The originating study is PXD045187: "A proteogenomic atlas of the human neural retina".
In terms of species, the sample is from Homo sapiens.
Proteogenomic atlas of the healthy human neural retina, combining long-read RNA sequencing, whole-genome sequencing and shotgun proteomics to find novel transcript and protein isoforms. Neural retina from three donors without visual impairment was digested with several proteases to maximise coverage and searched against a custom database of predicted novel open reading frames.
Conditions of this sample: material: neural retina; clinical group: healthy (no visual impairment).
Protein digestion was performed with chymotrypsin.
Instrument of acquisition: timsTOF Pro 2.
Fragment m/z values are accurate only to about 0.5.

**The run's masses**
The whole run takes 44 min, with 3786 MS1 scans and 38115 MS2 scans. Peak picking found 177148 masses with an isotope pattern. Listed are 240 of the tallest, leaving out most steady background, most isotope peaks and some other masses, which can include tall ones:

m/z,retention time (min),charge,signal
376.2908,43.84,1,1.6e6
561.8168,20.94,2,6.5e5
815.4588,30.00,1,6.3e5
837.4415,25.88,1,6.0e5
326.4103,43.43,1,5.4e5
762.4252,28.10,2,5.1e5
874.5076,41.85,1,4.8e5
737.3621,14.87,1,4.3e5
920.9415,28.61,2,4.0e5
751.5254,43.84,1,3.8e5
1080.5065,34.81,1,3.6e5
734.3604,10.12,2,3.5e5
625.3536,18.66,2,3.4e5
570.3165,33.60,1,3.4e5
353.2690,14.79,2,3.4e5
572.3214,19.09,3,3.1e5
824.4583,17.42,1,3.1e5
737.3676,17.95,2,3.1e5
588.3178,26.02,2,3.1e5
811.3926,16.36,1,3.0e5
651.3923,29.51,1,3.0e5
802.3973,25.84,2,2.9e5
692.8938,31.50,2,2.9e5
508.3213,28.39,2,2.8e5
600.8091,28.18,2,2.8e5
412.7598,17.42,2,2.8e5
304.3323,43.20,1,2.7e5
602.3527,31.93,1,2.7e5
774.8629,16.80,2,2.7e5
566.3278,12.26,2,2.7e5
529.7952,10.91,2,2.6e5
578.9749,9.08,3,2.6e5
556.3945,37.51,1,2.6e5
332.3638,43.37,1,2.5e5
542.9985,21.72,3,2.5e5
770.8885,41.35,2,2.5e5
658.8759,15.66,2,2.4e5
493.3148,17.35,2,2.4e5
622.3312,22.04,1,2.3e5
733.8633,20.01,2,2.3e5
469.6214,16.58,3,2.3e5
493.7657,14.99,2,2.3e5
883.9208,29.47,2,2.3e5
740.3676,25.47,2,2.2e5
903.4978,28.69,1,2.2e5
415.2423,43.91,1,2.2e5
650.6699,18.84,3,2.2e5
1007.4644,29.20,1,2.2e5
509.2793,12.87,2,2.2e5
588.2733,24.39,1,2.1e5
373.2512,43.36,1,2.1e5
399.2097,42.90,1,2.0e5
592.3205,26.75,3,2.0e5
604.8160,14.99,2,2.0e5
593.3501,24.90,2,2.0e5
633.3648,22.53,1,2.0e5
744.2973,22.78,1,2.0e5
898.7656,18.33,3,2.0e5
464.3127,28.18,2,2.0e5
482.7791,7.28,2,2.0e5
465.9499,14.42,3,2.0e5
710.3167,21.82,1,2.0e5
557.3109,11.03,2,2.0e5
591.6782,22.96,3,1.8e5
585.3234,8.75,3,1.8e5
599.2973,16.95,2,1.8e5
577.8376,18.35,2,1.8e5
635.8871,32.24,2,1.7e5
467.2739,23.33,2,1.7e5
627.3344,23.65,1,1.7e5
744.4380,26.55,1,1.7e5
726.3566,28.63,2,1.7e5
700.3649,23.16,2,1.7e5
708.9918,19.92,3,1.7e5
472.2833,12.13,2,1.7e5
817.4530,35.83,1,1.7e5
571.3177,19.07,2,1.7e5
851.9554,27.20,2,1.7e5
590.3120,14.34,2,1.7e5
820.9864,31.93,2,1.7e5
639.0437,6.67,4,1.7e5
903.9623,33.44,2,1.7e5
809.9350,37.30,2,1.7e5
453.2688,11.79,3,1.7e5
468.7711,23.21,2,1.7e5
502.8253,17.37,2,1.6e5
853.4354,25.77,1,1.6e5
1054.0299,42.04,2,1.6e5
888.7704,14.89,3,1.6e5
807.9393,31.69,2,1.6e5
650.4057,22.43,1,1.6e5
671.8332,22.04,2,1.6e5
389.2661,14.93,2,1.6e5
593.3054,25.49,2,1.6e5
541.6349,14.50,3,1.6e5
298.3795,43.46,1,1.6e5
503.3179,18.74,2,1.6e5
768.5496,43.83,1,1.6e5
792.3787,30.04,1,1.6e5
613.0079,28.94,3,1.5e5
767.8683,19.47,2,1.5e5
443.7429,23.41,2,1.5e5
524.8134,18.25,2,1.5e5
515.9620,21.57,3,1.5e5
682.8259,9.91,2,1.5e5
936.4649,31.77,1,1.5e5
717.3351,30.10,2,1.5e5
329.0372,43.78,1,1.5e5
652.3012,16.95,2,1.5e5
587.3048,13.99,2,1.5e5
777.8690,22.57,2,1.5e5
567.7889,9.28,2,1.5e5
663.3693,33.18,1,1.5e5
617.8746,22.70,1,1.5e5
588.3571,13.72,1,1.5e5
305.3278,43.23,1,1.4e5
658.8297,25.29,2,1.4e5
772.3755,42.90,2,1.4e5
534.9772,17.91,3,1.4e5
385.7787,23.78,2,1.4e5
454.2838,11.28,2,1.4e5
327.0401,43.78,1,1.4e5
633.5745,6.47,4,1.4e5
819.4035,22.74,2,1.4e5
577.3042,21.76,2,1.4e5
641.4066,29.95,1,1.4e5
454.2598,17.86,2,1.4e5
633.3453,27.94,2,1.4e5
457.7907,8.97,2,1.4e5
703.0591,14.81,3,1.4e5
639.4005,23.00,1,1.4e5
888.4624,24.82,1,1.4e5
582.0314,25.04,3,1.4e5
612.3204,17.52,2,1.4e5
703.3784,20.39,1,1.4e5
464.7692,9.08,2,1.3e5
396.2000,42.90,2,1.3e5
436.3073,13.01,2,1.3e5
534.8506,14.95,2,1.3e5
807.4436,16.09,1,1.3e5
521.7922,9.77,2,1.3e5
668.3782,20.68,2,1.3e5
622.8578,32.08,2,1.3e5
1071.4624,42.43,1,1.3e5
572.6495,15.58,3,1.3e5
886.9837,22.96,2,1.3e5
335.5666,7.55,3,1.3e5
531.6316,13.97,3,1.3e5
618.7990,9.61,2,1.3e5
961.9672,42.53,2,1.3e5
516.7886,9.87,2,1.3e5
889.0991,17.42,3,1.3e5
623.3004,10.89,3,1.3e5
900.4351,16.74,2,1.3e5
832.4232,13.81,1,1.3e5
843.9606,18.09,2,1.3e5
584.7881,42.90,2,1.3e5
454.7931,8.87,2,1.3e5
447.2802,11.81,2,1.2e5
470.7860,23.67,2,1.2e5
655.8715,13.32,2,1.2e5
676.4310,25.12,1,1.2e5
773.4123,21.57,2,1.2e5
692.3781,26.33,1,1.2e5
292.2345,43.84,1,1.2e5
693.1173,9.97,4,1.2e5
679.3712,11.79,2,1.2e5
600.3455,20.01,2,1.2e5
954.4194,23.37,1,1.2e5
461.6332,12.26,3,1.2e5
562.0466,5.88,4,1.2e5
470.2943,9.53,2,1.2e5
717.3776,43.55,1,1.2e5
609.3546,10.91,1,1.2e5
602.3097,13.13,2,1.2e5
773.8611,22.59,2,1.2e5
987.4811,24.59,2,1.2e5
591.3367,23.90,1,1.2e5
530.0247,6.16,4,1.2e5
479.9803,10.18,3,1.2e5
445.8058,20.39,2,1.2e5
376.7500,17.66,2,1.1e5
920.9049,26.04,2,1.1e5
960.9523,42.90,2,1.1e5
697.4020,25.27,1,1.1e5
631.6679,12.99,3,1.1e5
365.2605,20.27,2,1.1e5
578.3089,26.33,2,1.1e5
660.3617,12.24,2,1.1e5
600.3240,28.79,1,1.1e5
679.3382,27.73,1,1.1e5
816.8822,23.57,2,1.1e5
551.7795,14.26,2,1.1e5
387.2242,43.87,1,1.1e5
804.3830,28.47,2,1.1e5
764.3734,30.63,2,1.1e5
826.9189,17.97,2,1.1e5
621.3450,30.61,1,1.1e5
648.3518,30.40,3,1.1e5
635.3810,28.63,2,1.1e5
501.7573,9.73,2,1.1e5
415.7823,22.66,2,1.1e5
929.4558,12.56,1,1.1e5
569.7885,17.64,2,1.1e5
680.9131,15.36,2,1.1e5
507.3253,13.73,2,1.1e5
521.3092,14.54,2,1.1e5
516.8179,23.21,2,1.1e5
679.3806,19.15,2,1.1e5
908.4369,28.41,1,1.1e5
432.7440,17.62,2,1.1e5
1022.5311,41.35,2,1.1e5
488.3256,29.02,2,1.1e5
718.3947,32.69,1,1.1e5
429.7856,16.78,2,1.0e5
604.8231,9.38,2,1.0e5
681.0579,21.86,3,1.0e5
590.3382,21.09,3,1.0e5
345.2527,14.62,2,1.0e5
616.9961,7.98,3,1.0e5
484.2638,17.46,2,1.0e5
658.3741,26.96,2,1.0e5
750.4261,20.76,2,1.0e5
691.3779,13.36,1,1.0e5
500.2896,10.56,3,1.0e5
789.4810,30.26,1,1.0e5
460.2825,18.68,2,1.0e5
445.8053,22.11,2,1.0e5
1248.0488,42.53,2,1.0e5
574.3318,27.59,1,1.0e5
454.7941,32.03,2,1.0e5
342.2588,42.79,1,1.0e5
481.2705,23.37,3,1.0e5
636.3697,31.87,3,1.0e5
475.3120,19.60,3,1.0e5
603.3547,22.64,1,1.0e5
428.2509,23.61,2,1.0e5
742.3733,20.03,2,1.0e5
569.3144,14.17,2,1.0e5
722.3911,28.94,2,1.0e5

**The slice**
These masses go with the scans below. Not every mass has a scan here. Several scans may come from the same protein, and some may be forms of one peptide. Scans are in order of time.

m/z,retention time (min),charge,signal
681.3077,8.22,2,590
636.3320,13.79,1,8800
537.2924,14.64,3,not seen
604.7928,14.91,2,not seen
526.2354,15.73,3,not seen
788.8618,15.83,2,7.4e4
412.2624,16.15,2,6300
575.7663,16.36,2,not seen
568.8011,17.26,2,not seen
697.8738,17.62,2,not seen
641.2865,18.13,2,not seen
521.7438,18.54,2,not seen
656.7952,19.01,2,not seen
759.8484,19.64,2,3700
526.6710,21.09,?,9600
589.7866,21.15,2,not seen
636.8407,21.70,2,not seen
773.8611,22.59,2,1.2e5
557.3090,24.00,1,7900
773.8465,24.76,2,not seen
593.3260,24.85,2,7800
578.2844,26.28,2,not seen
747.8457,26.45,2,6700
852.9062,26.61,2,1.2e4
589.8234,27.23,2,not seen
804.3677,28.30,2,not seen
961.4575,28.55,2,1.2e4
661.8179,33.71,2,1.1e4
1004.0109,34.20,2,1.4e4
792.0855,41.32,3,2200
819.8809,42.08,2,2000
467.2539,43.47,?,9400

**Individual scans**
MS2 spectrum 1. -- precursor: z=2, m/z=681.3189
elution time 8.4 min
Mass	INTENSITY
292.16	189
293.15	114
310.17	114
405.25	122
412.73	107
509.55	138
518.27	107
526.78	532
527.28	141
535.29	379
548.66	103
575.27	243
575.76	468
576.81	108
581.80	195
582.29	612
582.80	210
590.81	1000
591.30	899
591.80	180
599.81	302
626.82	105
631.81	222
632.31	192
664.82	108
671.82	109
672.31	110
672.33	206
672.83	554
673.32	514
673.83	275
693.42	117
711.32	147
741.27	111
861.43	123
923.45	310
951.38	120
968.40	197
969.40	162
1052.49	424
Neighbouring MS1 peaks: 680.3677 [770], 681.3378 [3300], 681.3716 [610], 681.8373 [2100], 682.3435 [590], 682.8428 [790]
Annotation: 310.17 -> y2+ +QY, 575.27 -> y9++, 631.81 -> y10++ +I, 693.42 -> b6+, 923.45 -> b8+ +DD, 1052.49 -> b9+ +E, 526.78 -> b9++, 590.81 -> b10++ +Q, 292.16 -> y2-H2O+, 672.33 -> precursor-H2O++
ID: VITKHNDDEQY (0.99)

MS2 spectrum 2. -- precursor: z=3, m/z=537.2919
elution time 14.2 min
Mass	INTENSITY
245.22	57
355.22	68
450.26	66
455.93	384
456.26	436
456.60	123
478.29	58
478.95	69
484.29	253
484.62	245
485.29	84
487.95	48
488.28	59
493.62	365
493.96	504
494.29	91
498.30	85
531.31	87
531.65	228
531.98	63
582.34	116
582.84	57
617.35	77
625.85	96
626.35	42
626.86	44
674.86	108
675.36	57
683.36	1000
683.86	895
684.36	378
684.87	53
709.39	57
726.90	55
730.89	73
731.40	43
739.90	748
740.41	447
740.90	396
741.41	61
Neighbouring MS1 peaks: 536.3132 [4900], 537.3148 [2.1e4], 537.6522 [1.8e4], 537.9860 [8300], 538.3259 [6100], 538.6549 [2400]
Annotation: 245.22 -> y2+ +LL, 709.39 -> b6+, 355.22 -> b6++, 498.30 -> b9++ +AKS, 582.34 -> b11++ +PA, 625.85 -> b12++ +S, 683.36 -> b13++ +D, 456.26 -> b13+++, 739.90 -> b14++ +L, 493.96 -> b14+++, 531.65 -> precursor-H2O+++
ID: KRHSAEAKSPASDLL (0.99)

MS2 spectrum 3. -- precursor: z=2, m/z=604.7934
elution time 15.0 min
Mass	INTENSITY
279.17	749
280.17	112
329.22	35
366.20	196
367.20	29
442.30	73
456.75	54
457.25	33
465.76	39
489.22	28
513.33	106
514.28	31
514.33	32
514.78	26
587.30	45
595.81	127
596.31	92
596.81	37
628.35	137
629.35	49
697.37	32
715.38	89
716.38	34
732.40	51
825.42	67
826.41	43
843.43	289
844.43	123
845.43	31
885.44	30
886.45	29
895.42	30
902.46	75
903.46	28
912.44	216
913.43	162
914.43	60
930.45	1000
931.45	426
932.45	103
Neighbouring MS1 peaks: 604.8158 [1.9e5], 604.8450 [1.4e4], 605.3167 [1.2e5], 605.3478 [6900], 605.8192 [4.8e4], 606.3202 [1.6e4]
Annotation: 279.17 -> y2+ +PY, 366.20 -> y3+ +S, 329.22 -> b3+ +KAE, 442.30 -> b4+ +L, 513.33 -> b5+ +A, 628.35 -> b6+ +D, 715.38 -> b7+ +S, 843.43 -> b8+ +Q, 930.45 -> b9+ +S, 697.37 -> b7-H2O+, 825.42 -> b8-H2O+, 912.44 -> b9-H2O+, 902.46 -> a9+, 595.81 -> precursor-H2O++, 367.20 -> y3+ M+1, 514.28 -> b5+ M+1, 629.35 -> b6+ M+1, 716.38 -> b7+ M+1, 844.43 -> b8+ M+1, 931.45 -> b9+ M+1
ID: KAELADSQSPY (0.99)

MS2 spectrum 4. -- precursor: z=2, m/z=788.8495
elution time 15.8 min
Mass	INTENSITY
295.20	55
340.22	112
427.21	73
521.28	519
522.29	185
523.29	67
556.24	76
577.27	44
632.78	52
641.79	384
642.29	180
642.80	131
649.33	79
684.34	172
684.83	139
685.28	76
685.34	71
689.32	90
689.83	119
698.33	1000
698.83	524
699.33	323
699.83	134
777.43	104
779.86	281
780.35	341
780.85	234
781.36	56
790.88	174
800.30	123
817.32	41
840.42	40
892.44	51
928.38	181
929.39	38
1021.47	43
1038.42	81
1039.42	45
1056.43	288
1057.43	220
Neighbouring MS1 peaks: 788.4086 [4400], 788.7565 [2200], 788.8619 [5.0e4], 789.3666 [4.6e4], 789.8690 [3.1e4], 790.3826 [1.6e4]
Annotation: 295.20 -> y2+ +IY, 521.28 -> y4+ +PE, 649.33 -> y5+ +Q, 777.43 -> y6+ +K, 892.44 -> y7+ +D, 1021.47 -> y8+ +E, 427.21 -> b4+, 556.24 -> b5+ +E, 685.28 -> b6+ +E, 800.30 -> b7+ +D, 928.38 -> b8+ +K, 1056.43 -> b9+ +Q, 577.27 -> b10++ +P, 698.33 -> b12++ +EI, 1038.42 -> b9-H2O+, 779.86 -> precursor-H2O++, 522.29 -> y4+ M+1, 929.39 -> b8+ M+1, 1057.43 -> b9+ M+1
ID: HGTMEEDKQPEIY (0.99)

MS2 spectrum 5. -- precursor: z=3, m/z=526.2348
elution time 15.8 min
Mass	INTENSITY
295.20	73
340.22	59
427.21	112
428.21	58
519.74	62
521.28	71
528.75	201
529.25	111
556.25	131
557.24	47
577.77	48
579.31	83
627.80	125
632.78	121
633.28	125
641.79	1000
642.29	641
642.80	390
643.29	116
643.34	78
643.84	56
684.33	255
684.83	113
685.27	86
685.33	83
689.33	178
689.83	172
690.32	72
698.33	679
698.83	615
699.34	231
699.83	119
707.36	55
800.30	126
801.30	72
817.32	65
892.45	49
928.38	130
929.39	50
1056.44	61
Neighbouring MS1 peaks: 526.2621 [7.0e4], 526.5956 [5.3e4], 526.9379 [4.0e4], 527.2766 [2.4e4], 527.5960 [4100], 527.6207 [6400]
The same neutral mass as scan 4, in a different charge state and at about the same time. Recurring here: that scan's b5+, b7+, b8+, b9+, b12++, y2+, y4+ and y7+.
Annotation: 295.20 -> y2+ +IY, 521.28 -> y4+ +PE, 892.45 -> y7+ +DKQ, 427.21 -> b4+, 556.25 -> b5+ +E, 800.30 -> b7+ +ED, 928.38 -> b8+ +K, 1056.44 -> b9+ +Q, 528.75 -> b9++, 698.33 -> b12++ +PEI, 519.74 -> b9-H2O++, 689.33 -> b12-H2O++, 557.24 -> b5+ M+1, 801.30 -> b7+ M+1, 929.39 -> b8+ M+1
ID: HGTMEEDKQPEIY (0.99)

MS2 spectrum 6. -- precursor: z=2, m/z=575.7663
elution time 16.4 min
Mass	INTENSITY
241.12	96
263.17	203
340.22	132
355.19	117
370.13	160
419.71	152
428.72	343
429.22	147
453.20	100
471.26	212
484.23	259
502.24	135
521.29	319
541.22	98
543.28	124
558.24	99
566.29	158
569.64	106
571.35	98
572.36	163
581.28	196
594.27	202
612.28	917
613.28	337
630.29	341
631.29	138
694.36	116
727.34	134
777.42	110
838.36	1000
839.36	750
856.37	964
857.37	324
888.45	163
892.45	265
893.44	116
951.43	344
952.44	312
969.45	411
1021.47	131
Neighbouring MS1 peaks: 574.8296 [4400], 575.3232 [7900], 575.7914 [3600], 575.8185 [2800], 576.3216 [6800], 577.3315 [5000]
Compared with scan 5, the neutral mass is about 426.16 Da lighter. Recurring here: scan 5's y4+ and y7+. Moved by the same mass: scan 5's b8+ to 502.24 (b4+ here), b9+ to 630.29 (b5+ here).
Annotation: 521.29 -> y4+, 777.42 -> y6+ +KQ, 892.45 -> y7+ +D, 1021.47 -> y8+ +E, 502.24 -> b4+, 630.29 -> b5+ +Q, 727.34 -> b6+ +P, 856.37 -> b7+ +E, 428.72 -> b7++, 969.45 -> b8+ +I, 241.12 -> b2-H2O+, 484.23 -> b4-H2O+, 612.28 -> b5-H2O+, 838.36 -> b7-H2O+, 951.43 -> b8-H2O+, 613.28 -> b5-H2O+ M+1, 857.37 -> b7+ M+1, 893.44 -> y7+ M+1
ID: EEDKQPEIY (0.99)

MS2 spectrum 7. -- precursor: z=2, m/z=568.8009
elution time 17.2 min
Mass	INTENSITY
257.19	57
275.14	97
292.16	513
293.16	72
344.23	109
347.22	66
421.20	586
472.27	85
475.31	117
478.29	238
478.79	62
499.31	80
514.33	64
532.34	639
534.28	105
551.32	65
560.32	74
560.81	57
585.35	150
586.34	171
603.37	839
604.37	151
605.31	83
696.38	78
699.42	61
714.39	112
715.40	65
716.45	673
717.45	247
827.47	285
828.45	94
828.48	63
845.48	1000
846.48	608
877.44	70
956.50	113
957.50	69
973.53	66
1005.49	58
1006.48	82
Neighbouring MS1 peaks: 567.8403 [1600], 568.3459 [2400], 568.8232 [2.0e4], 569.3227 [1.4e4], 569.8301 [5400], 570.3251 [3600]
Annotation: 347.22 -> y3+ +SQL, 475.31 -> y4+ +K, 532.34 -> y5+ +G, 603.37 -> y6+ +A, 716.45 -> y7+ +L, 845.48 -> y8+ +E, 973.53 -> y9+ +Q, 292.16 -> b2+ +YQ, 421.20 -> b3+ +E, 534.28 -> b4+ +L, 605.31 -> b5+ +A, 877.44 -> b8+ +GKS, 1005.49 -> b9+ +Q, 514.33 -> y5-H2O+, 585.35 -> y6-H2O+, 586.34 -> y6-NH3+, 699.42 -> y7-NH3+, 827.47 -> y8-H2O+, 956.50 -> y9-NH3+, 478.29 -> y9-H2O++, 275.14 -> b2-NH3+, 604.37 -> y6+ M+1, 717.45 -> y7+ M+1, 846.48 -> y8+ M+1, 957.50 -> y9-NH3+ M+1
ID: YQELAGKSQL (0.99)

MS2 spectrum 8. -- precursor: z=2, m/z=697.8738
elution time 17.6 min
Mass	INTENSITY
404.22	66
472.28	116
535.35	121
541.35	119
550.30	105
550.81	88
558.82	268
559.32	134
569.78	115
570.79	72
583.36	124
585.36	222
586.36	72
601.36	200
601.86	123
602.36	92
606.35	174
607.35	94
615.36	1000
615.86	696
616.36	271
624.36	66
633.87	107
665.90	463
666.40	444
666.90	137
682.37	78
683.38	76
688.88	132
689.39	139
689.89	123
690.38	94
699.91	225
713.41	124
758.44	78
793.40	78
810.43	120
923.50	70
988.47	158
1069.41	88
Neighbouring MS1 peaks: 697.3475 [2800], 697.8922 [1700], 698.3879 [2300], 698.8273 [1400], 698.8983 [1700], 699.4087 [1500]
Annotation: 535.35 -> y4+, 682.37 -> y5+ +M[Oxidation], 810.43 -> y6+ +Q, 923.50 -> y7+ +L, 569.78 -> y9++ +SQ, 633.87 -> y10++ +K, 472.28 -> b5+, 585.36 -> b6+ +L, 713.41 -> b7+ +Q, 988.47 -> b9+ +M[Oxidation]Q, 558.82 -> b10++ +K, 615.36 -> b11++ +I, 793.40 -> y6-NH3+, 688.88 -> precursor-H2O++, 586.36 -> b6+ M+1
ID: AGKSQLQM[Oxidation]QKIF (0.99)

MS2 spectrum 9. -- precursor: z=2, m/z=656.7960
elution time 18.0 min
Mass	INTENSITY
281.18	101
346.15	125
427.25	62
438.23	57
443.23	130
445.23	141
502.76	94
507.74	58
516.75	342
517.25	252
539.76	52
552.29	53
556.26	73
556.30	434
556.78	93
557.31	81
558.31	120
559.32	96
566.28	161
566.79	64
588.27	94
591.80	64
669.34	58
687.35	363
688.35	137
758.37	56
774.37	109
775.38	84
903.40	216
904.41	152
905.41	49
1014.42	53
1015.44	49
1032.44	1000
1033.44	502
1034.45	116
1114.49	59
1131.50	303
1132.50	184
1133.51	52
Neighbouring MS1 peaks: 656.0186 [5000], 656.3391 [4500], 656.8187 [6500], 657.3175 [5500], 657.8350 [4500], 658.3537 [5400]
Annotation: 281.18 -> y2+ +VY, 556.26 -> y9++, 445.23 -> b4+, 558.31 -> b5+ +I, 687.35 -> b6+ +E, 774.37 -> b7+ +S, 903.40 -> b8+ +E, 1032.44 -> b9+ +E, 516.75 -> b9++, 1131.50 -> b10+ +V, 566.28 -> b10++, 427.25 -> b4-H2O+, 669.34 -> b6-H2O+, 1014.42 -> b9-H2O+, 1114.49 -> b10-NH3+, 688.35 -> b6+ M+1, 904.41 -> b8+ M+1, 1033.44 -> b9+ M+1, 1132.50 -> b10+ M+1
ID: DSNKIESEEVY (0.99)

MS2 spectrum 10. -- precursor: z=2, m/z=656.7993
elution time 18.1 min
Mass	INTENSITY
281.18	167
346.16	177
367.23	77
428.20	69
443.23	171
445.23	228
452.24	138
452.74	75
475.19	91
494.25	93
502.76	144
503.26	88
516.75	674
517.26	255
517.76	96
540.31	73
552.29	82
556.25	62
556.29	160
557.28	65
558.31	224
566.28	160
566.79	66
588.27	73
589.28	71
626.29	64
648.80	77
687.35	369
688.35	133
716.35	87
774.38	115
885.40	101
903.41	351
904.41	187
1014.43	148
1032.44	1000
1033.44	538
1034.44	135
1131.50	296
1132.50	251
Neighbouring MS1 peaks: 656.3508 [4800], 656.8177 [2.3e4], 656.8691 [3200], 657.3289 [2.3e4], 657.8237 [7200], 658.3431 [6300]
Same precursor as scan 9 and at about the same time. Recurring here: scan 9's b7+, b8+, b9+, b9++, b10+, b10++, y2+ and y9++.
Annotation: 281.18 -> y2+ +VY, 626.29 -> y5+ +SEE, 556.25 -> y9++, 445.23 -> b4+, 558.31 -> b5+ +I, 687.35 -> b6+ +E, 774.38 -> b7+ +S, 903.41 -> b8+ +E, 452.24 -> b8++, 1032.44 -> b9+ +E, 516.75 -> b9++, 1131.50 -> b10+ +V, 566.28 -> b10++, 428.20 -> b4-NH3+, 540.31 -> b5-H2O+, 885.40 -> b8-H2O+, 1014.43 -> b9-H2O+, 688.35 -> b6+ M+1, 904.41 -> b8+ M+1, 1033.44 -> b9+ M+1, 1132.50 -> b10+ M+1
ID: DSNKIESEEVY (0.99)

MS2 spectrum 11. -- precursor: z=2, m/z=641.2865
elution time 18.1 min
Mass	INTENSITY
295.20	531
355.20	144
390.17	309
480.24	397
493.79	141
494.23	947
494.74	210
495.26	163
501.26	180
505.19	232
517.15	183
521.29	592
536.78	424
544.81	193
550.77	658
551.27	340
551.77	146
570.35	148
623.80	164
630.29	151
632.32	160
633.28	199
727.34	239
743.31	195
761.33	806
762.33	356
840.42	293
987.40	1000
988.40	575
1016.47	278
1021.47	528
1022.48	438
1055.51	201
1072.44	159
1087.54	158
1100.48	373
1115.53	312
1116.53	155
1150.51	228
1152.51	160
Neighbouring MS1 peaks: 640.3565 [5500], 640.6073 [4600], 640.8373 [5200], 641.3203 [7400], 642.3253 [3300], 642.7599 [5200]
Relative to scan 6, this peptide measures about 131.04 Da heavier. Recurring here: that scan's y4+ and y8+. Moved by the same mass, divided by the ion's charge: scan 6's b4+ to 633.28 (b5+ here), b5+ to 761.33 (b6+ here), b7+ to 987.40 (b8+ here), b7++ to 494.23 (b8++ here), b8+ to 1100.48 (b9+ here).
Annotation: 295.20 -> y2+ +IY, 521.29 -> y4+ +PE, 1021.47 -> y8+, 1150.51 -> y9+ +E, 390.17 -> b3+ +MEE, 505.19 -> b4+ +D, 633.28 -> b5+ +K, 761.33 -> b6+ +Q, 987.40 -> b8+ +PE, 494.23 -> b8++, 1100.48 -> b9+ +I, 550.77 -> b9++, 743.31 -> b6-H2O+, 840.42 -> b7-H2O+, 762.33 -> b6+ M+1, 988.40 -> b8+ M+1, 1022.48 -> y8+ M+1
ID: MEEDKQPEIY (0.99)

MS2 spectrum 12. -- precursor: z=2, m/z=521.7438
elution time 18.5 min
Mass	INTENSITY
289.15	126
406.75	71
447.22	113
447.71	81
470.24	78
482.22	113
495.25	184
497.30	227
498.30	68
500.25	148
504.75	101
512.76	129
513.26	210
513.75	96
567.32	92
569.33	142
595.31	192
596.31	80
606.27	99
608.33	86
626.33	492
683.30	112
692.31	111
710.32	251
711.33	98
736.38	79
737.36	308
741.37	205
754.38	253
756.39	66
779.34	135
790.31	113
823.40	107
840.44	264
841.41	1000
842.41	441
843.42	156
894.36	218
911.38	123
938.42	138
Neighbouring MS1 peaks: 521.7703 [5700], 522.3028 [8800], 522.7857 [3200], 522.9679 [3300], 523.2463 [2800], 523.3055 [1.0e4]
Annotation: 497.30 -> y4+, 626.33 -> y5+ +E, 754.38 -> y6+ +Q, 841.41 -> y7+ +S, 289.15 -> b3+ +SNS, 683.30 -> b6+ +QEH, 911.38 -> b8+ +LD, 608.33 -> y5-H2O+, 736.38 -> y6-H2O+, 737.36 -> y6-NH3+, 823.40 -> y7-H2O+, 938.42 -> y8-NH3+, 779.34 -> b7-NH3+, 894.36 -> b8-NH3+, 512.76 -> precursor-H2O++, 498.30 -> y4+ M+1, 842.41 -> y7+ M+1
ID: SNSQEHLDL (0.99)

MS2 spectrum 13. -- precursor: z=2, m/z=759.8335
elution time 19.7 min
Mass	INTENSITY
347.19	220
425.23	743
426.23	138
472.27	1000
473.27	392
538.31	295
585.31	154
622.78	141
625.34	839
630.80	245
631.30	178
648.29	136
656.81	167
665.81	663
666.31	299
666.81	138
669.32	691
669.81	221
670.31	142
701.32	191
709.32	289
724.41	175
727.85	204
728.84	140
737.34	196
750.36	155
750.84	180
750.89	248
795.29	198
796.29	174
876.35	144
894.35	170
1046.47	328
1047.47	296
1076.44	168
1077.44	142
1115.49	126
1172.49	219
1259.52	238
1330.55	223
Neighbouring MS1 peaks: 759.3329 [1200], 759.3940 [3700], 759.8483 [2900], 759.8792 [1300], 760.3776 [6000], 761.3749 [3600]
Annotation: 425.23 -> y3+ +KDY, 538.31 -> y4+ +L, 625.34 -> y5+ +S, 724.41 -> y6+ +V, 1115.49 -> y9+ +DEM[Oxidation], 1172.49 -> y10+ +G, 1259.52 -> y11+ +S, 1330.55 -> y12+ +A, 665.81 -> y12++, 709.32 -> y13++ +S, 347.19 -> b4+, 648.29 -> b7+ +GDE, 795.29 -> b8+ +M[Oxidation], 894.35 -> b9+ +V, 669.32 -> b13++, 656.81 -> y12-H2O++, 876.35 -> b9-H2O+, 1076.44 -> b11-H2O+, 750.89 -> precursor-H2O++, 426.23 -> y3+ M+1, 1077.44 -> b11-H2O+ M+1
ID: TSASGDEM[Oxidation]VSLKDY (0.99)

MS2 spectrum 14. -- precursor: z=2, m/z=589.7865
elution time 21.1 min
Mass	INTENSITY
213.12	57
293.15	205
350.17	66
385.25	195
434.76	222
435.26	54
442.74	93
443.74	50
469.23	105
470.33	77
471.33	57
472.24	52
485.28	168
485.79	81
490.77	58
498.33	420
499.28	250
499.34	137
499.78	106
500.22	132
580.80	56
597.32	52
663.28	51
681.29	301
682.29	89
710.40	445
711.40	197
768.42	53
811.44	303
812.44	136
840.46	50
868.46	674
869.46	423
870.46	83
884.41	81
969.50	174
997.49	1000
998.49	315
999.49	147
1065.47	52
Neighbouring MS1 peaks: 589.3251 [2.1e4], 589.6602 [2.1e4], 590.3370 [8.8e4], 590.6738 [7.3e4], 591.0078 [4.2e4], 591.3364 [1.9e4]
Annotation: 469.23 -> y4+, 681.29 -> y6+ +PD, 1065.47 -> y9+ +DRI, 385.25 -> b3+ +LDR, 498.33 -> b4+ +I, 710.40 -> b6+ +PD, 811.44 -> b7+ +T, 868.46 -> b8+ +G, 434.76 -> b8++, 997.49 -> b9+ +E, 293.15 -> y2-H2O+, 350.17 -> y3-H2O+, 663.28 -> y6-H2O+, 840.46 -> a8+, 969.50 -> a9+, 580.80 -> precursor-H2O++, 682.29 -> y6+ M+1, 711.40 -> b6+ M+1, 812.44 -> b7+ M+1, 869.46 -> b8+ M+1, 998.49 -> b9+ M+1
ID: LDRIPDTGEY (0.99)

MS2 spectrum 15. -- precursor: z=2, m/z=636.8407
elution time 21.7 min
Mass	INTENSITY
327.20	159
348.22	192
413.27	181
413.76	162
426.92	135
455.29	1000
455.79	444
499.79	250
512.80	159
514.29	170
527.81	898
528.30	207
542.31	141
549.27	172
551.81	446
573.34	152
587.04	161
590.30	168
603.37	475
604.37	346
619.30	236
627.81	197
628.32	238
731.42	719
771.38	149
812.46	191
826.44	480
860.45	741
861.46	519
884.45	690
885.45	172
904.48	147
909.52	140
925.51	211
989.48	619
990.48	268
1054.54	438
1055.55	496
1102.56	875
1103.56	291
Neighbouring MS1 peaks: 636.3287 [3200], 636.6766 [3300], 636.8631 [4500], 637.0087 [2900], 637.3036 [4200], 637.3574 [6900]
Annotation: 348.22 -> y3+ +ELS, 603.37 -> y5+ +RV, 731.42 -> y6+ +Q, 860.45 -> y7+ +E, 989.48 -> y8+ +E, 1102.56 -> y9+ +L, 551.81 -> y9++, 413.27 -> b4+, 542.31 -> b5+ +E, 826.44 -> b7+ +QR, 413.76 -> b7++, 925.51 -> b8+ +V, 1054.54 -> b9+ +E, 527.81 -> b9++, 514.29 -> a5+, 627.81 -> precursor-H2O++, 861.46 -> y7+ M+1, 990.48 -> y8+ M+1, 1103.56 -> y9+ M+1
ID: AVLEEQRVELS (0.99)

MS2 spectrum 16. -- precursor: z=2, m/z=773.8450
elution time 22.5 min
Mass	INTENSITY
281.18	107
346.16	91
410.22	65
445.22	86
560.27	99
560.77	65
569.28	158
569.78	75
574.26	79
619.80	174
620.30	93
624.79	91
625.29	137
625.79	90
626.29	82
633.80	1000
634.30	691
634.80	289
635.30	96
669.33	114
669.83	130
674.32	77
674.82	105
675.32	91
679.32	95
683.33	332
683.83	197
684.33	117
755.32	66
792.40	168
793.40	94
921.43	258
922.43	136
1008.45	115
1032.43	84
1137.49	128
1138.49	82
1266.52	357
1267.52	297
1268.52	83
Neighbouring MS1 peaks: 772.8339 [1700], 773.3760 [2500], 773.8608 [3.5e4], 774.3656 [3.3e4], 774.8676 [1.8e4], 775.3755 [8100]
Relative to scan 10, this peptide measures about 234.09 Da heavier. Shared peaks include scan 10's y2+ and y5+. Shifted by that mass: scan 10's b4+ to 679.32 (b6+ here), b5+ to 792.40 (b7+ here), b6+ to 921.43 (b8+ here), b7+ to 1008.45 (b9+ here), b8+ to 1137.49 (b10+ here).
Annotation: 281.18 -> y2+ +VY, 410.22 -> y3+ +E, 626.29 -> y5+ +SE, 755.32 -> y6+ +E, 679.32 -> b6+, 792.40 -> b7+ +I, 921.43 -> b8+ +E, 1008.45 -> b9+ +S, 1137.49 -> b10+ +E, 569.28 -> b10++, 1266.52 -> b11+ +E, 633.80 -> b11++, 683.33 -> b12++ +V, 674.32 -> b12-H2O++, 793.40 -> b7+ M+1, 922.43 -> b8+ M+1, 1138.49 -> b10+ M+1, 1267.52 -> b11+ M+1
ID: SFDSNKIESEEVY (0.99)

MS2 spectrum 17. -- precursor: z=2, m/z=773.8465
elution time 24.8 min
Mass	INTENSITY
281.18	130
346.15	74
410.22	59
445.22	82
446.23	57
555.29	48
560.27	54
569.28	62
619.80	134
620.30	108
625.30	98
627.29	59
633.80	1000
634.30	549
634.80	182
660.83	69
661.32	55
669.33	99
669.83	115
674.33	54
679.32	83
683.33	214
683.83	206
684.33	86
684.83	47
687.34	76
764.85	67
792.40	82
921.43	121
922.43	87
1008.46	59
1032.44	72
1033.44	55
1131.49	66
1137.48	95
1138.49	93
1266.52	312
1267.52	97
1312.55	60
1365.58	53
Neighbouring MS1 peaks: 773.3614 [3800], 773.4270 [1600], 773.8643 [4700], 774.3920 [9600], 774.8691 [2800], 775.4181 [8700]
The same precursor as scan 16, but 2 min later. Shared peaks include that scan's b9+, b10+, b10++, b11+, b11++, b12++, y2+ and y3+.
Annotation: 281.18 -> y2+ +VY, 410.22 -> y3+ +E, 1312.55 -> y11+, 679.32 -> b6+, 792.40 -> b7+ +I, 921.43 -> b8+ +E, 1008.46 -> b9+ +S, 1137.48 -> b10+ +E, 569.28 -> b10++, 1266.52 -> b11+ +E, 633.80 -> b11++, 1365.58 -> b12+ +V, 683.33 -> b12++, 661.32 -> b6-H2O+, 764.85 -> precursor-H2O++, 922.43 -> b8+ M+1, 1267.52 -> b11+ M+1
ID: SFDSNKIESEEVY (0.99)

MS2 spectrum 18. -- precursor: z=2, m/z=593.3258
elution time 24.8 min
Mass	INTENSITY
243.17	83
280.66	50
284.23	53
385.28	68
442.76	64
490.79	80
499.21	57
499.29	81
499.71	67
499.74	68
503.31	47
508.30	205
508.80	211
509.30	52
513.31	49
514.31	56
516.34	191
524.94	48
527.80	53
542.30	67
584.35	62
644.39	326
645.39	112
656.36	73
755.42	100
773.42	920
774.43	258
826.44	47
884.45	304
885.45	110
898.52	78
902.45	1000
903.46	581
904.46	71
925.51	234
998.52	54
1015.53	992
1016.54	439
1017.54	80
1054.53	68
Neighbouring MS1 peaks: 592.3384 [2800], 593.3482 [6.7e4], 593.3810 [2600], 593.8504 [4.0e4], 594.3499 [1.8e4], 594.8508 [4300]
Relative to scan 15, this peptide measures about 87.03 Da lighter. Shared peaks include scan 15's b5+, b7+, b8+, b9+ and b9++. Moved by the same mass: scan 15's y5+ to 516.34 (y4+ here), y6+ to 644.39 (y5+ here), y7+ to 773.42 (y6+ here), y8+ to 902.45 (y7+ here), y9+ to 1015.53 (y8+ here).
Annotation: 516.34 -> y4+, 644.39 -> y5+ +Q, 773.42 -> y6+ +E, 902.45 -> y7+ +E, 1015.53 -> y8+ +L, 508.30 -> y8++, 284.23 -> b3+ +AVL, 542.30 -> b5+ +EE, 826.44 -> b7+ +QR, 925.51 -> b8+ +V, 1054.53 -> b9+ +E, 527.80 -> b9++, 243.17 -> y2-H2O+, 755.42 -> y6-H2O+, 442.76 -> y7-H2O++, 998.52 -> y8-NH3+, 385.28 -> a4+, 514.31 -> a5+, 499.29 -> y4-NH3+ or y8-H2O++, 584.35 -> precursor-H2O++, 645.39 -> y5+ M+1, 774.43 -> y6+ M+1, 903.46 -> y7+ M+1, 1016.54 -> y8+ M+1
ID: AVLEEQRVEL (0.99)

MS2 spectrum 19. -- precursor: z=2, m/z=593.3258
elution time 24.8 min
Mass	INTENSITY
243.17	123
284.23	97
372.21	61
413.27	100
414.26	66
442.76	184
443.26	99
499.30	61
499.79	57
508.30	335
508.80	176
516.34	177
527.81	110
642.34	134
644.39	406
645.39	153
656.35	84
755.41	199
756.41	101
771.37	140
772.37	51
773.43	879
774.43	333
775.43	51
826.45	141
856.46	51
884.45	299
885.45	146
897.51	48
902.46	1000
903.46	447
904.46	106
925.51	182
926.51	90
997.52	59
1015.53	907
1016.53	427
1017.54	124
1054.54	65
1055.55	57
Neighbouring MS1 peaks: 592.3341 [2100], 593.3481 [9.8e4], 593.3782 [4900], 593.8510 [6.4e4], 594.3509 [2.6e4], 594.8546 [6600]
The same precursor as scan 18 and at about the same time. Recurring here: that scan's b9+, b9++, y4+, y5+, y6+, y7+, y8+ and y8++.
Annotation: 516.34 -> y4+, 644.39 -> y5+ +Q, 773.43 -> y6+ +E, 902.46 -> y7+ +E, 1015.53 -> y8+ +L, 508.30 -> y8++, 284.23 -> b3+ +AVL, 413.27 -> b4+ +E, 826.45 -> b7+ +EQR, 925.51 -> b8+ +V, 1054.54 -> b9+ +E, 527.81 -> b9++, 243.17 -> y2-H2O+, 755.41 -> y6-H2O+, 884.45 -> y7-H2O+, 442.76 -> y7-H2O++, 997.52 -> y8-H2O+, 642.34 -> a6+, 897.51 -> a8+, 645.39 -> y5+ M+1, 774.43 -> y6+ M+1, 903.46 -> y7+ M+1, 926.51 -> b8+ M+1, 1016.53 -> y8+ M+1
ID: AVLEEQRVEL (0.99)

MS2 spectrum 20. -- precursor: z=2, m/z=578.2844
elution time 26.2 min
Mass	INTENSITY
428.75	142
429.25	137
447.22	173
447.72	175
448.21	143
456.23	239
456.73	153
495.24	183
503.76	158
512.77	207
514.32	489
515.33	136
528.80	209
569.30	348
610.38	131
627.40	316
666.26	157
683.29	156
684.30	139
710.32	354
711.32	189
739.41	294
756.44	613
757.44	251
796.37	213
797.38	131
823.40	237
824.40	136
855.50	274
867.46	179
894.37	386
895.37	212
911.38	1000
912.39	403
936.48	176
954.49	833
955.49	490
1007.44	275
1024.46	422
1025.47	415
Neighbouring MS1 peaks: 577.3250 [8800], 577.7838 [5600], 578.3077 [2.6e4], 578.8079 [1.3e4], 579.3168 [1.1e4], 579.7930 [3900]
Relative to scan 12, this peptide measures about 113.08 Da heavier. Shared peaks include scan 12's b6+ and b8+. Moved by the same mass: that scan's y4+ to 610.38 (y5+ here), y5+ to 739.41 (y6+ here), y6+ to 867.46 (y7+ here), y7+ to 954.49 (y8+ here).
Annotation: 610.38 -> y5+, 739.41 -> y6+ +E, 867.46 -> y7+ +Q, 954.49 -> y8+ +S, 683.29 -> b6+, 796.37 -> b7+ +L, 911.38 -> b8+ +D, 1024.46 -> b9+ +L, 512.77 -> b9++, 936.48 -> y8-H2O+, 666.26 -> b6-NH3+, 894.37 -> b8-NH3+, 1007.44 -> b9-NH3+, 456.23 -> b8++ or y4-NH3+, 569.30 -> precursor-H2O++, 797.38 -> b7+ M+1, 895.37 -> b8-NH3+ M+1, 912.39 -> b8+ M+1, 955.49 -> y8+ M+1
ID: SNSQEHLDLL (0.99)

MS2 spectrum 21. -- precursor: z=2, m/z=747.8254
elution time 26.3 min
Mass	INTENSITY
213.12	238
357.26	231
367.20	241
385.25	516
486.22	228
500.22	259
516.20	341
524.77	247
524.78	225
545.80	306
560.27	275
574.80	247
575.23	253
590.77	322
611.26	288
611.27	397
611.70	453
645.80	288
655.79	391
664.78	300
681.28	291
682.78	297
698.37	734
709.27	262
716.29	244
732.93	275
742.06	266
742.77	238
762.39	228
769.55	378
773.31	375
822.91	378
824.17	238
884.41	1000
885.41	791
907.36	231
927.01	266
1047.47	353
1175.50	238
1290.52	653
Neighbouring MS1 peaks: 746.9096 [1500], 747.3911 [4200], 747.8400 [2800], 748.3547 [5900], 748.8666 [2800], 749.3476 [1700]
Annotation: 611.27 -> y4+, 385.25 -> b3+ +DRI, 698.37 -> b6+ +PDT, 884.41 -> b8+ +GE, 1047.47 -> b9+ +Y, 1175.50 -> b10+ +Q, 1290.52 -> b11+ +D, 645.80 -> b11++, 367.20 -> b3-H2O+, 357.26 -> a3+, 681.28 -> b6-NH3+ or y11-H2O++
ID: DRIPDTGEYQDW (0.99)

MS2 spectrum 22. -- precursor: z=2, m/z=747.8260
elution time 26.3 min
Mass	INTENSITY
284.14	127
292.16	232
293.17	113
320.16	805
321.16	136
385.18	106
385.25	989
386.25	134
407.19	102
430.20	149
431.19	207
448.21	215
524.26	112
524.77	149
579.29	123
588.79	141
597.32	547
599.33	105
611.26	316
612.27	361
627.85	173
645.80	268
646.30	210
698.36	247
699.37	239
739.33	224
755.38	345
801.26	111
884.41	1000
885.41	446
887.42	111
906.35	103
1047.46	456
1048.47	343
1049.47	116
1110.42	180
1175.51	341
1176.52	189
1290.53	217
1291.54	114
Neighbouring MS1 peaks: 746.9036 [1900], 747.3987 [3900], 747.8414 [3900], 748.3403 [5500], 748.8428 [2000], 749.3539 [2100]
The same precursor as scan 21 and at about the same time. Recurring here: scan 21's b3+, b6+, b8+, b9+, b10+, b11+, b11++ and y4+.
Annotation: 320.16 -> y2+ +DW, 448.21 -> y3+ +Q, 611.26 -> y4+ +Y, 1110.42 -> y9+, 385.25 -> b3+ +DRI, 597.32 -> b5+ +PD, 698.36 -> b6+ +T, 755.38 -> b7+ +G, 884.41 -> b8+ +E, 1047.46 -> b9+ +Y, 524.26 -> b9++, 1175.51 -> b10+ +Q, 1290.53 -> b11+ +D, 645.80 -> b11++, 430.20 -> y3-H2O+, 431.19 -> y3-NH3+, 579.29 -> b5-H2O+, 386.25 -> b3+ M+1, 885.41 -> b8+ M+1, 1048.47 -> b9+ M+1, 1176.52 -> b10+ M+1, 1291.54 -> b11+ M+1
ID: DRIPDTGEYQDW (0.99)

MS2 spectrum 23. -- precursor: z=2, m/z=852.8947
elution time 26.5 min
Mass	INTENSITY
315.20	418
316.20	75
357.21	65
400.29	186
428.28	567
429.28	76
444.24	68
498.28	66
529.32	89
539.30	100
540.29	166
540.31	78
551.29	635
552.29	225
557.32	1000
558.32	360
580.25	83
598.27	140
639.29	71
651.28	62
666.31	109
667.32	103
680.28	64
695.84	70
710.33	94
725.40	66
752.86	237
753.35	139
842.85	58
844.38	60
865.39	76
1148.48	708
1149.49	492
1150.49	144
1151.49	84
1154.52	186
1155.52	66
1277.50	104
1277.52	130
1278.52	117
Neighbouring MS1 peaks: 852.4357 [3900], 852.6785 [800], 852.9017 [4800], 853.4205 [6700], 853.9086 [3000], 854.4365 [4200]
Annotation: 551.29 -> y4+, 666.31 -> y5+ +D, 865.39 -> y7+ +QA, 1148.48 -> y10+ +PAD, 1277.52 -> y11+ +E, 639.29 -> y11++, 695.84 -> y12++ +I, 752.86 -> y13++ +N, 315.20 -> b3+ +SLN, 428.28 -> b4+ +I, 557.32 -> b5+ +E, 725.40 -> b7+ +PA, 1154.52 -> b11+, 539.30 -> b5-H2O+, 540.29 -> b5-NH3+, 400.29 -> a4+, 529.32 -> a5+, 429.28 -> b4+ M+1, 552.29 -> y4+ M+1, 558.32 -> b5+ M+1, 1149.49 -> y10+ M+1, 1155.52 -> b11+ M+1, 1278.52 -> y11+ M+1
ID: SLNIEPADQADPC[Carbamidomethyl]KF (0.99)

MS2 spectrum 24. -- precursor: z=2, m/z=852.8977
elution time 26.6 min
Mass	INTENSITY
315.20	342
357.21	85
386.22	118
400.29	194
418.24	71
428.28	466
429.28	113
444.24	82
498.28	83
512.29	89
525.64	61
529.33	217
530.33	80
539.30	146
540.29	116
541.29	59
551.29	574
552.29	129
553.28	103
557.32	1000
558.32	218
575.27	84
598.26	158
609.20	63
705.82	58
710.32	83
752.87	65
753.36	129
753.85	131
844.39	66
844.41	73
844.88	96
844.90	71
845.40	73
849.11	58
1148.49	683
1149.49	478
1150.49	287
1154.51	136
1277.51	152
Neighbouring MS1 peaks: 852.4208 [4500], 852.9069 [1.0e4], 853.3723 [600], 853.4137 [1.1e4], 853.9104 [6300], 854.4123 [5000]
Same precursor as scan 23 and at about the same time. The peaks in common include scan 23's b3+, b4+, b5+, b11+, y4+, y10+, y11+ and y13++.
Annotation: 551.29 -> y4+, 1148.49 -> y10+, 1277.51 -> y11+ +E, 752.87 -> y13++ +NI, 315.20 -> b3+ +SLN, 428.28 -> b4+ +I, 557.32 -> b5+ +E, 1154.51 -> b11+, 539.30 -> b5-H2O+, 400.29 -> a4+, 529.33 -> a5+, 844.88 -> precursor-NH3++, 429.28 -> b4+ M+1, 552.29 -> y4+ M+1, 558.32 -> b5+ M+1, 1149.49 -> y10+ M+1
ID: SLNIEPADQADPC[Carbamidomethyl]KF (0.90)

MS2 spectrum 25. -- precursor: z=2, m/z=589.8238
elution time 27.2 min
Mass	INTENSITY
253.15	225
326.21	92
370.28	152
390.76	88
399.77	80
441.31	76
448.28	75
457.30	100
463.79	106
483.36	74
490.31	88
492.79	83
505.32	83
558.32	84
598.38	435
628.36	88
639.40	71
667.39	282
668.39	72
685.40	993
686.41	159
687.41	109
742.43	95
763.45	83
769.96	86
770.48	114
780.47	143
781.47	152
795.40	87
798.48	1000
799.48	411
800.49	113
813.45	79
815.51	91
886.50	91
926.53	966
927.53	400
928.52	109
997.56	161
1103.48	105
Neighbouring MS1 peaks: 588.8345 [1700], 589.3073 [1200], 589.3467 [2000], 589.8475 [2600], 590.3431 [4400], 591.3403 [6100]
Annotation: 253.15 -> y2+ +AY, 370.28 -> b3+ +KQI, 483.36 -> b4+ +L, 598.38 -> b5+ +D, 685.40 -> b6+ +S, 798.48 -> b7+ +L, 399.77 -> b7++, 926.53 -> b8+ +Q, 463.79 -> b8++, 997.56 -> b9+ +A, 667.39 -> b6-H2O+, 780.47 -> b7-H2O+, 781.47 -> b7-NH3+, 770.48 -> a7+, 686.41 -> b6+ M+1, 799.48 -> b7+ M+1, 927.53 -> b8+ M+1
ID: KQILDSLQAY (0.99)

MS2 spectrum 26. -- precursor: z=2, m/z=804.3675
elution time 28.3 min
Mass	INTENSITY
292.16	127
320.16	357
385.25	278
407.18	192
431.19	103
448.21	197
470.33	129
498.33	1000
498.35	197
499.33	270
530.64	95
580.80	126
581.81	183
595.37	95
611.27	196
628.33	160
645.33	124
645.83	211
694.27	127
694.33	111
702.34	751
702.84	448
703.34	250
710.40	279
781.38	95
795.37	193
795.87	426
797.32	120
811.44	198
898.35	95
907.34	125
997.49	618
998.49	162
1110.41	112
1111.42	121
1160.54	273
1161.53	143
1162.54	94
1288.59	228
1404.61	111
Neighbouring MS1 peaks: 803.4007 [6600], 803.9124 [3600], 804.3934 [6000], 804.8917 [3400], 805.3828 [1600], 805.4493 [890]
Relative to scan 22, the neutral mass is about 113.08 Da heavier. Recurring here: scan 22's y2+, y3+, y4+ and y9+. Shifted by that mass: that scan's b3+ to 498.33 (b4+ here), b5+ to 710.40 (b6+ here), b6+ to 811.44 (b7+ here), b8+ to 997.49 (b9+ here), b9+ to 1160.54 (b10+ here).
Annotation: 320.16 -> y2+ +DW, 448.21 -> y3+ +Q, 611.27 -> y4+ +Y, 797.32 -> y6+ +GE, 898.35 -> y7+ +T, 1110.41 -> y9+ +PD, 385.25 -> b3+ +LDR, 498.33 -> b4+ +I, 595.37 -> b5+ +P, 710.40 -> b6+ +D, 811.44 -> b7+ +T, 997.49 -> b9+ +GE, 1160.54 -> b10+ +Y, 580.80 -> b10++, 1288.59 -> b11+ +Q, 702.34 -> b12++ +D, 431.19 -> y3-NH3+, 470.33 -> a4+, 795.37 -> precursor-H2O++, 998.49 -> b9+ M+1, 1161.53 -> b10+ M+1
ID: LDRIPDTGEYQDW (0.99)

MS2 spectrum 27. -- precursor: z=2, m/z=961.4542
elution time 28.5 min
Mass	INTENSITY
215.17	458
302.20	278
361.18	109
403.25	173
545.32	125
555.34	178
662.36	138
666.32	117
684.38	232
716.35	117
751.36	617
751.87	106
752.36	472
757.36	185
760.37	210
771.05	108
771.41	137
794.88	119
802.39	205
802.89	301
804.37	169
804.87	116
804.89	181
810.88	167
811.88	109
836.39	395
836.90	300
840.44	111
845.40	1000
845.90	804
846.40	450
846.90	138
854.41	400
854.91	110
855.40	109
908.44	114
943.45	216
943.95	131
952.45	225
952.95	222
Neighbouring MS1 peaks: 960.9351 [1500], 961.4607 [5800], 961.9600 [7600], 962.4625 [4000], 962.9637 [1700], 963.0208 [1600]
Annotation: 215.17 -> y2+ +PV, 302.20 -> y3+ +S, 403.25 -> y4+ +T, 662.36 -> y7+ +STA, 555.34 -> b5+, 684.38 -> b6+ +E, 771.41 -> b7+ +S, 760.37 -> b14++, 810.88 -> b15++ +T, 854.41 -> b16++ +S, 666.32 -> b6-H2O+, 952.45 -> precursor-H2O++
ID: RADLVESLC[Carbamidomethyl]SESTATSPV (0.90)

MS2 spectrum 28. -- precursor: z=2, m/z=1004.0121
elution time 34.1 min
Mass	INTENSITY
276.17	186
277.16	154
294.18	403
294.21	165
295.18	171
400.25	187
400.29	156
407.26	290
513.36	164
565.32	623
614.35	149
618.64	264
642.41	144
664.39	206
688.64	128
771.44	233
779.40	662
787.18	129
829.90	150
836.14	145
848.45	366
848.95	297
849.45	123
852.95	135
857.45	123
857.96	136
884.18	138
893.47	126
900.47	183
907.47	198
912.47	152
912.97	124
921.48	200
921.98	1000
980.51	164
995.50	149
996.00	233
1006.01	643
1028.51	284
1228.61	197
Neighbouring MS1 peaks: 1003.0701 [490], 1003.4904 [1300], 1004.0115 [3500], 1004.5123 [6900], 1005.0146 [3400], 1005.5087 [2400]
Annotation: 294.18 -> y2+ +QF, 407.26 -> y3+ +I, 565.32 -> y5+ +GT, 664.39 -> y6+ +V, 779.40 -> y7+ +D, 400.25 -> b4+, 513.36 -> b5+ +L, 642.41 -> b6+ +E, 771.44 -> b7+ +E, 900.47 -> b8+ +E, 1028.51 -> b9+ +Q, 1228.61 -> b11+ +SL, 857.45 -> b16++, 921.48 -> b17++ +Q, 276.17 -> y2-H2O+, 848.45 -> b16-H2O++, 614.35 -> a6+
ID: ISKALEEEQSLDVGTIQF (0.99)

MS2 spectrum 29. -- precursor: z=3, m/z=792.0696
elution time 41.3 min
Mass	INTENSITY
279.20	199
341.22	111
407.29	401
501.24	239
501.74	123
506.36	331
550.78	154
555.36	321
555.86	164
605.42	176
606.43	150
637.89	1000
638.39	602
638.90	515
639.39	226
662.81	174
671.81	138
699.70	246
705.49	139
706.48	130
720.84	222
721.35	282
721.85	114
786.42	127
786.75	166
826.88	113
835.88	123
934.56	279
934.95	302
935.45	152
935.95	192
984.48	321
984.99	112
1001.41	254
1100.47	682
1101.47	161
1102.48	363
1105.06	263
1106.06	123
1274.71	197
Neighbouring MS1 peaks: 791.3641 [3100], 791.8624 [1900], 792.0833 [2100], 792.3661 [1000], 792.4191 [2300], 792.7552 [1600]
Annotation: nothing assigned
ID: unidentified

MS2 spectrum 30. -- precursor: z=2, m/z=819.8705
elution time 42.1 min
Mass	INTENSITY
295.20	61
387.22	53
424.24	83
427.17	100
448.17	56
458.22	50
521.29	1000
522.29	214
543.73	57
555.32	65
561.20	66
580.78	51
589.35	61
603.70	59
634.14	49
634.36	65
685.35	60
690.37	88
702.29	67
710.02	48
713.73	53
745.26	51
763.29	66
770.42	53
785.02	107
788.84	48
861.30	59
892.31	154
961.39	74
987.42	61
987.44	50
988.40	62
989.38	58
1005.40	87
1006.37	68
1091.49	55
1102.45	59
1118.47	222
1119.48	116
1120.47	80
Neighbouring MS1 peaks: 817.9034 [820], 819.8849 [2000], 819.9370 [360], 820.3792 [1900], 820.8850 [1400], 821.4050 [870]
Annotation: 295.20 -> y2+ +YL, 424.24 -> y3+ +E, 521.29 -> y4+ +P, 634.36 -> y5+ +I, 634.14 -> b5+, 763.29 -> b6+ +E, 892.31 -> b7+ +E, 1005.40 -> b8+ +L, 1118.47 -> b9+ +I, 745.26 -> b6-H2O+, 988.40 -> b8-NH3+, 522.29 -> y4+ M+1, 1006.37 -> b8+ M+1, 1119.48 -> b9+ M+1
ID: IMDNC[Carbamidomethyl]EELIPEYL (0.99)

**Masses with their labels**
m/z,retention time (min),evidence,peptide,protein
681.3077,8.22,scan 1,VITKHNDDEQY,HSP90AA1 (or a close relative)
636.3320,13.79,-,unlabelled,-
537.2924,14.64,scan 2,KRHSAEAKSPASDLL,IMPG1
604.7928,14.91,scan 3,KAELADSQSPY,IMPG1
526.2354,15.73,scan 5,HGTMEEDKQPEIY,IMPG1
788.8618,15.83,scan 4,HGTMEEDKQPEIY,IMPG1
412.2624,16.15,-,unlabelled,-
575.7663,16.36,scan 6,EEDKQPEIY,IMPG1
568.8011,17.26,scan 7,YQELAGKSQL,IMPG1
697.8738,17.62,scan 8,AGKSQLQM[Oxidation]QKIF,IMPG1
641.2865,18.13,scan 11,MEEDKQPEIY,IMPG1
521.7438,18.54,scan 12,SNSQEHLDL,IMPG1
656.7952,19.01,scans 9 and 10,DSNKIESEEVY,IMPG1
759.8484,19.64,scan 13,TSASGDEM[Oxidation]VSLKDY,HSP90AA1
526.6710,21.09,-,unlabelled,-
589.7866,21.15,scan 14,LDRIPDTGEY,IMPG1
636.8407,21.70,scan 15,AVLEEQRVELS,IMPG1
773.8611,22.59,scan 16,SFDSNKIESEEVY,IMPG1
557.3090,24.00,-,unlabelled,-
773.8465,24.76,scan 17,SFDSNKIESEEVY,IMPG1
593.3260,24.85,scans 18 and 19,AVLEEQRVEL,IMPG1
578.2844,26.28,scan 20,SNSQEHLDLL,IMPG1
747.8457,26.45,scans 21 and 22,DRIPDTGEYQDW,IMPG1
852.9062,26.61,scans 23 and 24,SLNIEPADQADPC[Carbamidomethyl]KF,IMPG1
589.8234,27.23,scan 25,KQILDSLQAY,IMPG1
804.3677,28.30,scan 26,LDRIPDTGEYQDW,IMPG1
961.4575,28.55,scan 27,RADLVESLC[Carbamidomethyl]SESTATSPV,NGFR
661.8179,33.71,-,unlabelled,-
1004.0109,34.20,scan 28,ISKALEEEQSLDVGTIQF,IMPG1
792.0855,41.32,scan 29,unlabelled,-
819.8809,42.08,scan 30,IMDNC[Carbamidomethyl]EELIPEYL,HSP90AA1 (or a close relative)
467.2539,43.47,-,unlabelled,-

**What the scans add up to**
- Scans 1, 13 and 30: 3 peptides of Heat shock protein HSP 90-alpha (HSP90AA1, P07900). These scans cover residues 150-160, 370-382 and 467-480 of its 732 residues. 2 of the peptides could also come from a close relative.
- Scans 2, 3, 4, 5, 6, 7, 8, 9, 10, 11, 12, 14, 15, 16, 17, 18, 19, 20, 21, 22, 23, 24, 25, 26 and 28: 19 peptides of Interphotoreceptor matrix proteoglycan 1 (IMPG1, Q17R60). These scans cover residues 87-96, 114-126, 145-154, 229-239, 248-274, 309-349, 359-376 and 676-690 of its 797 residues.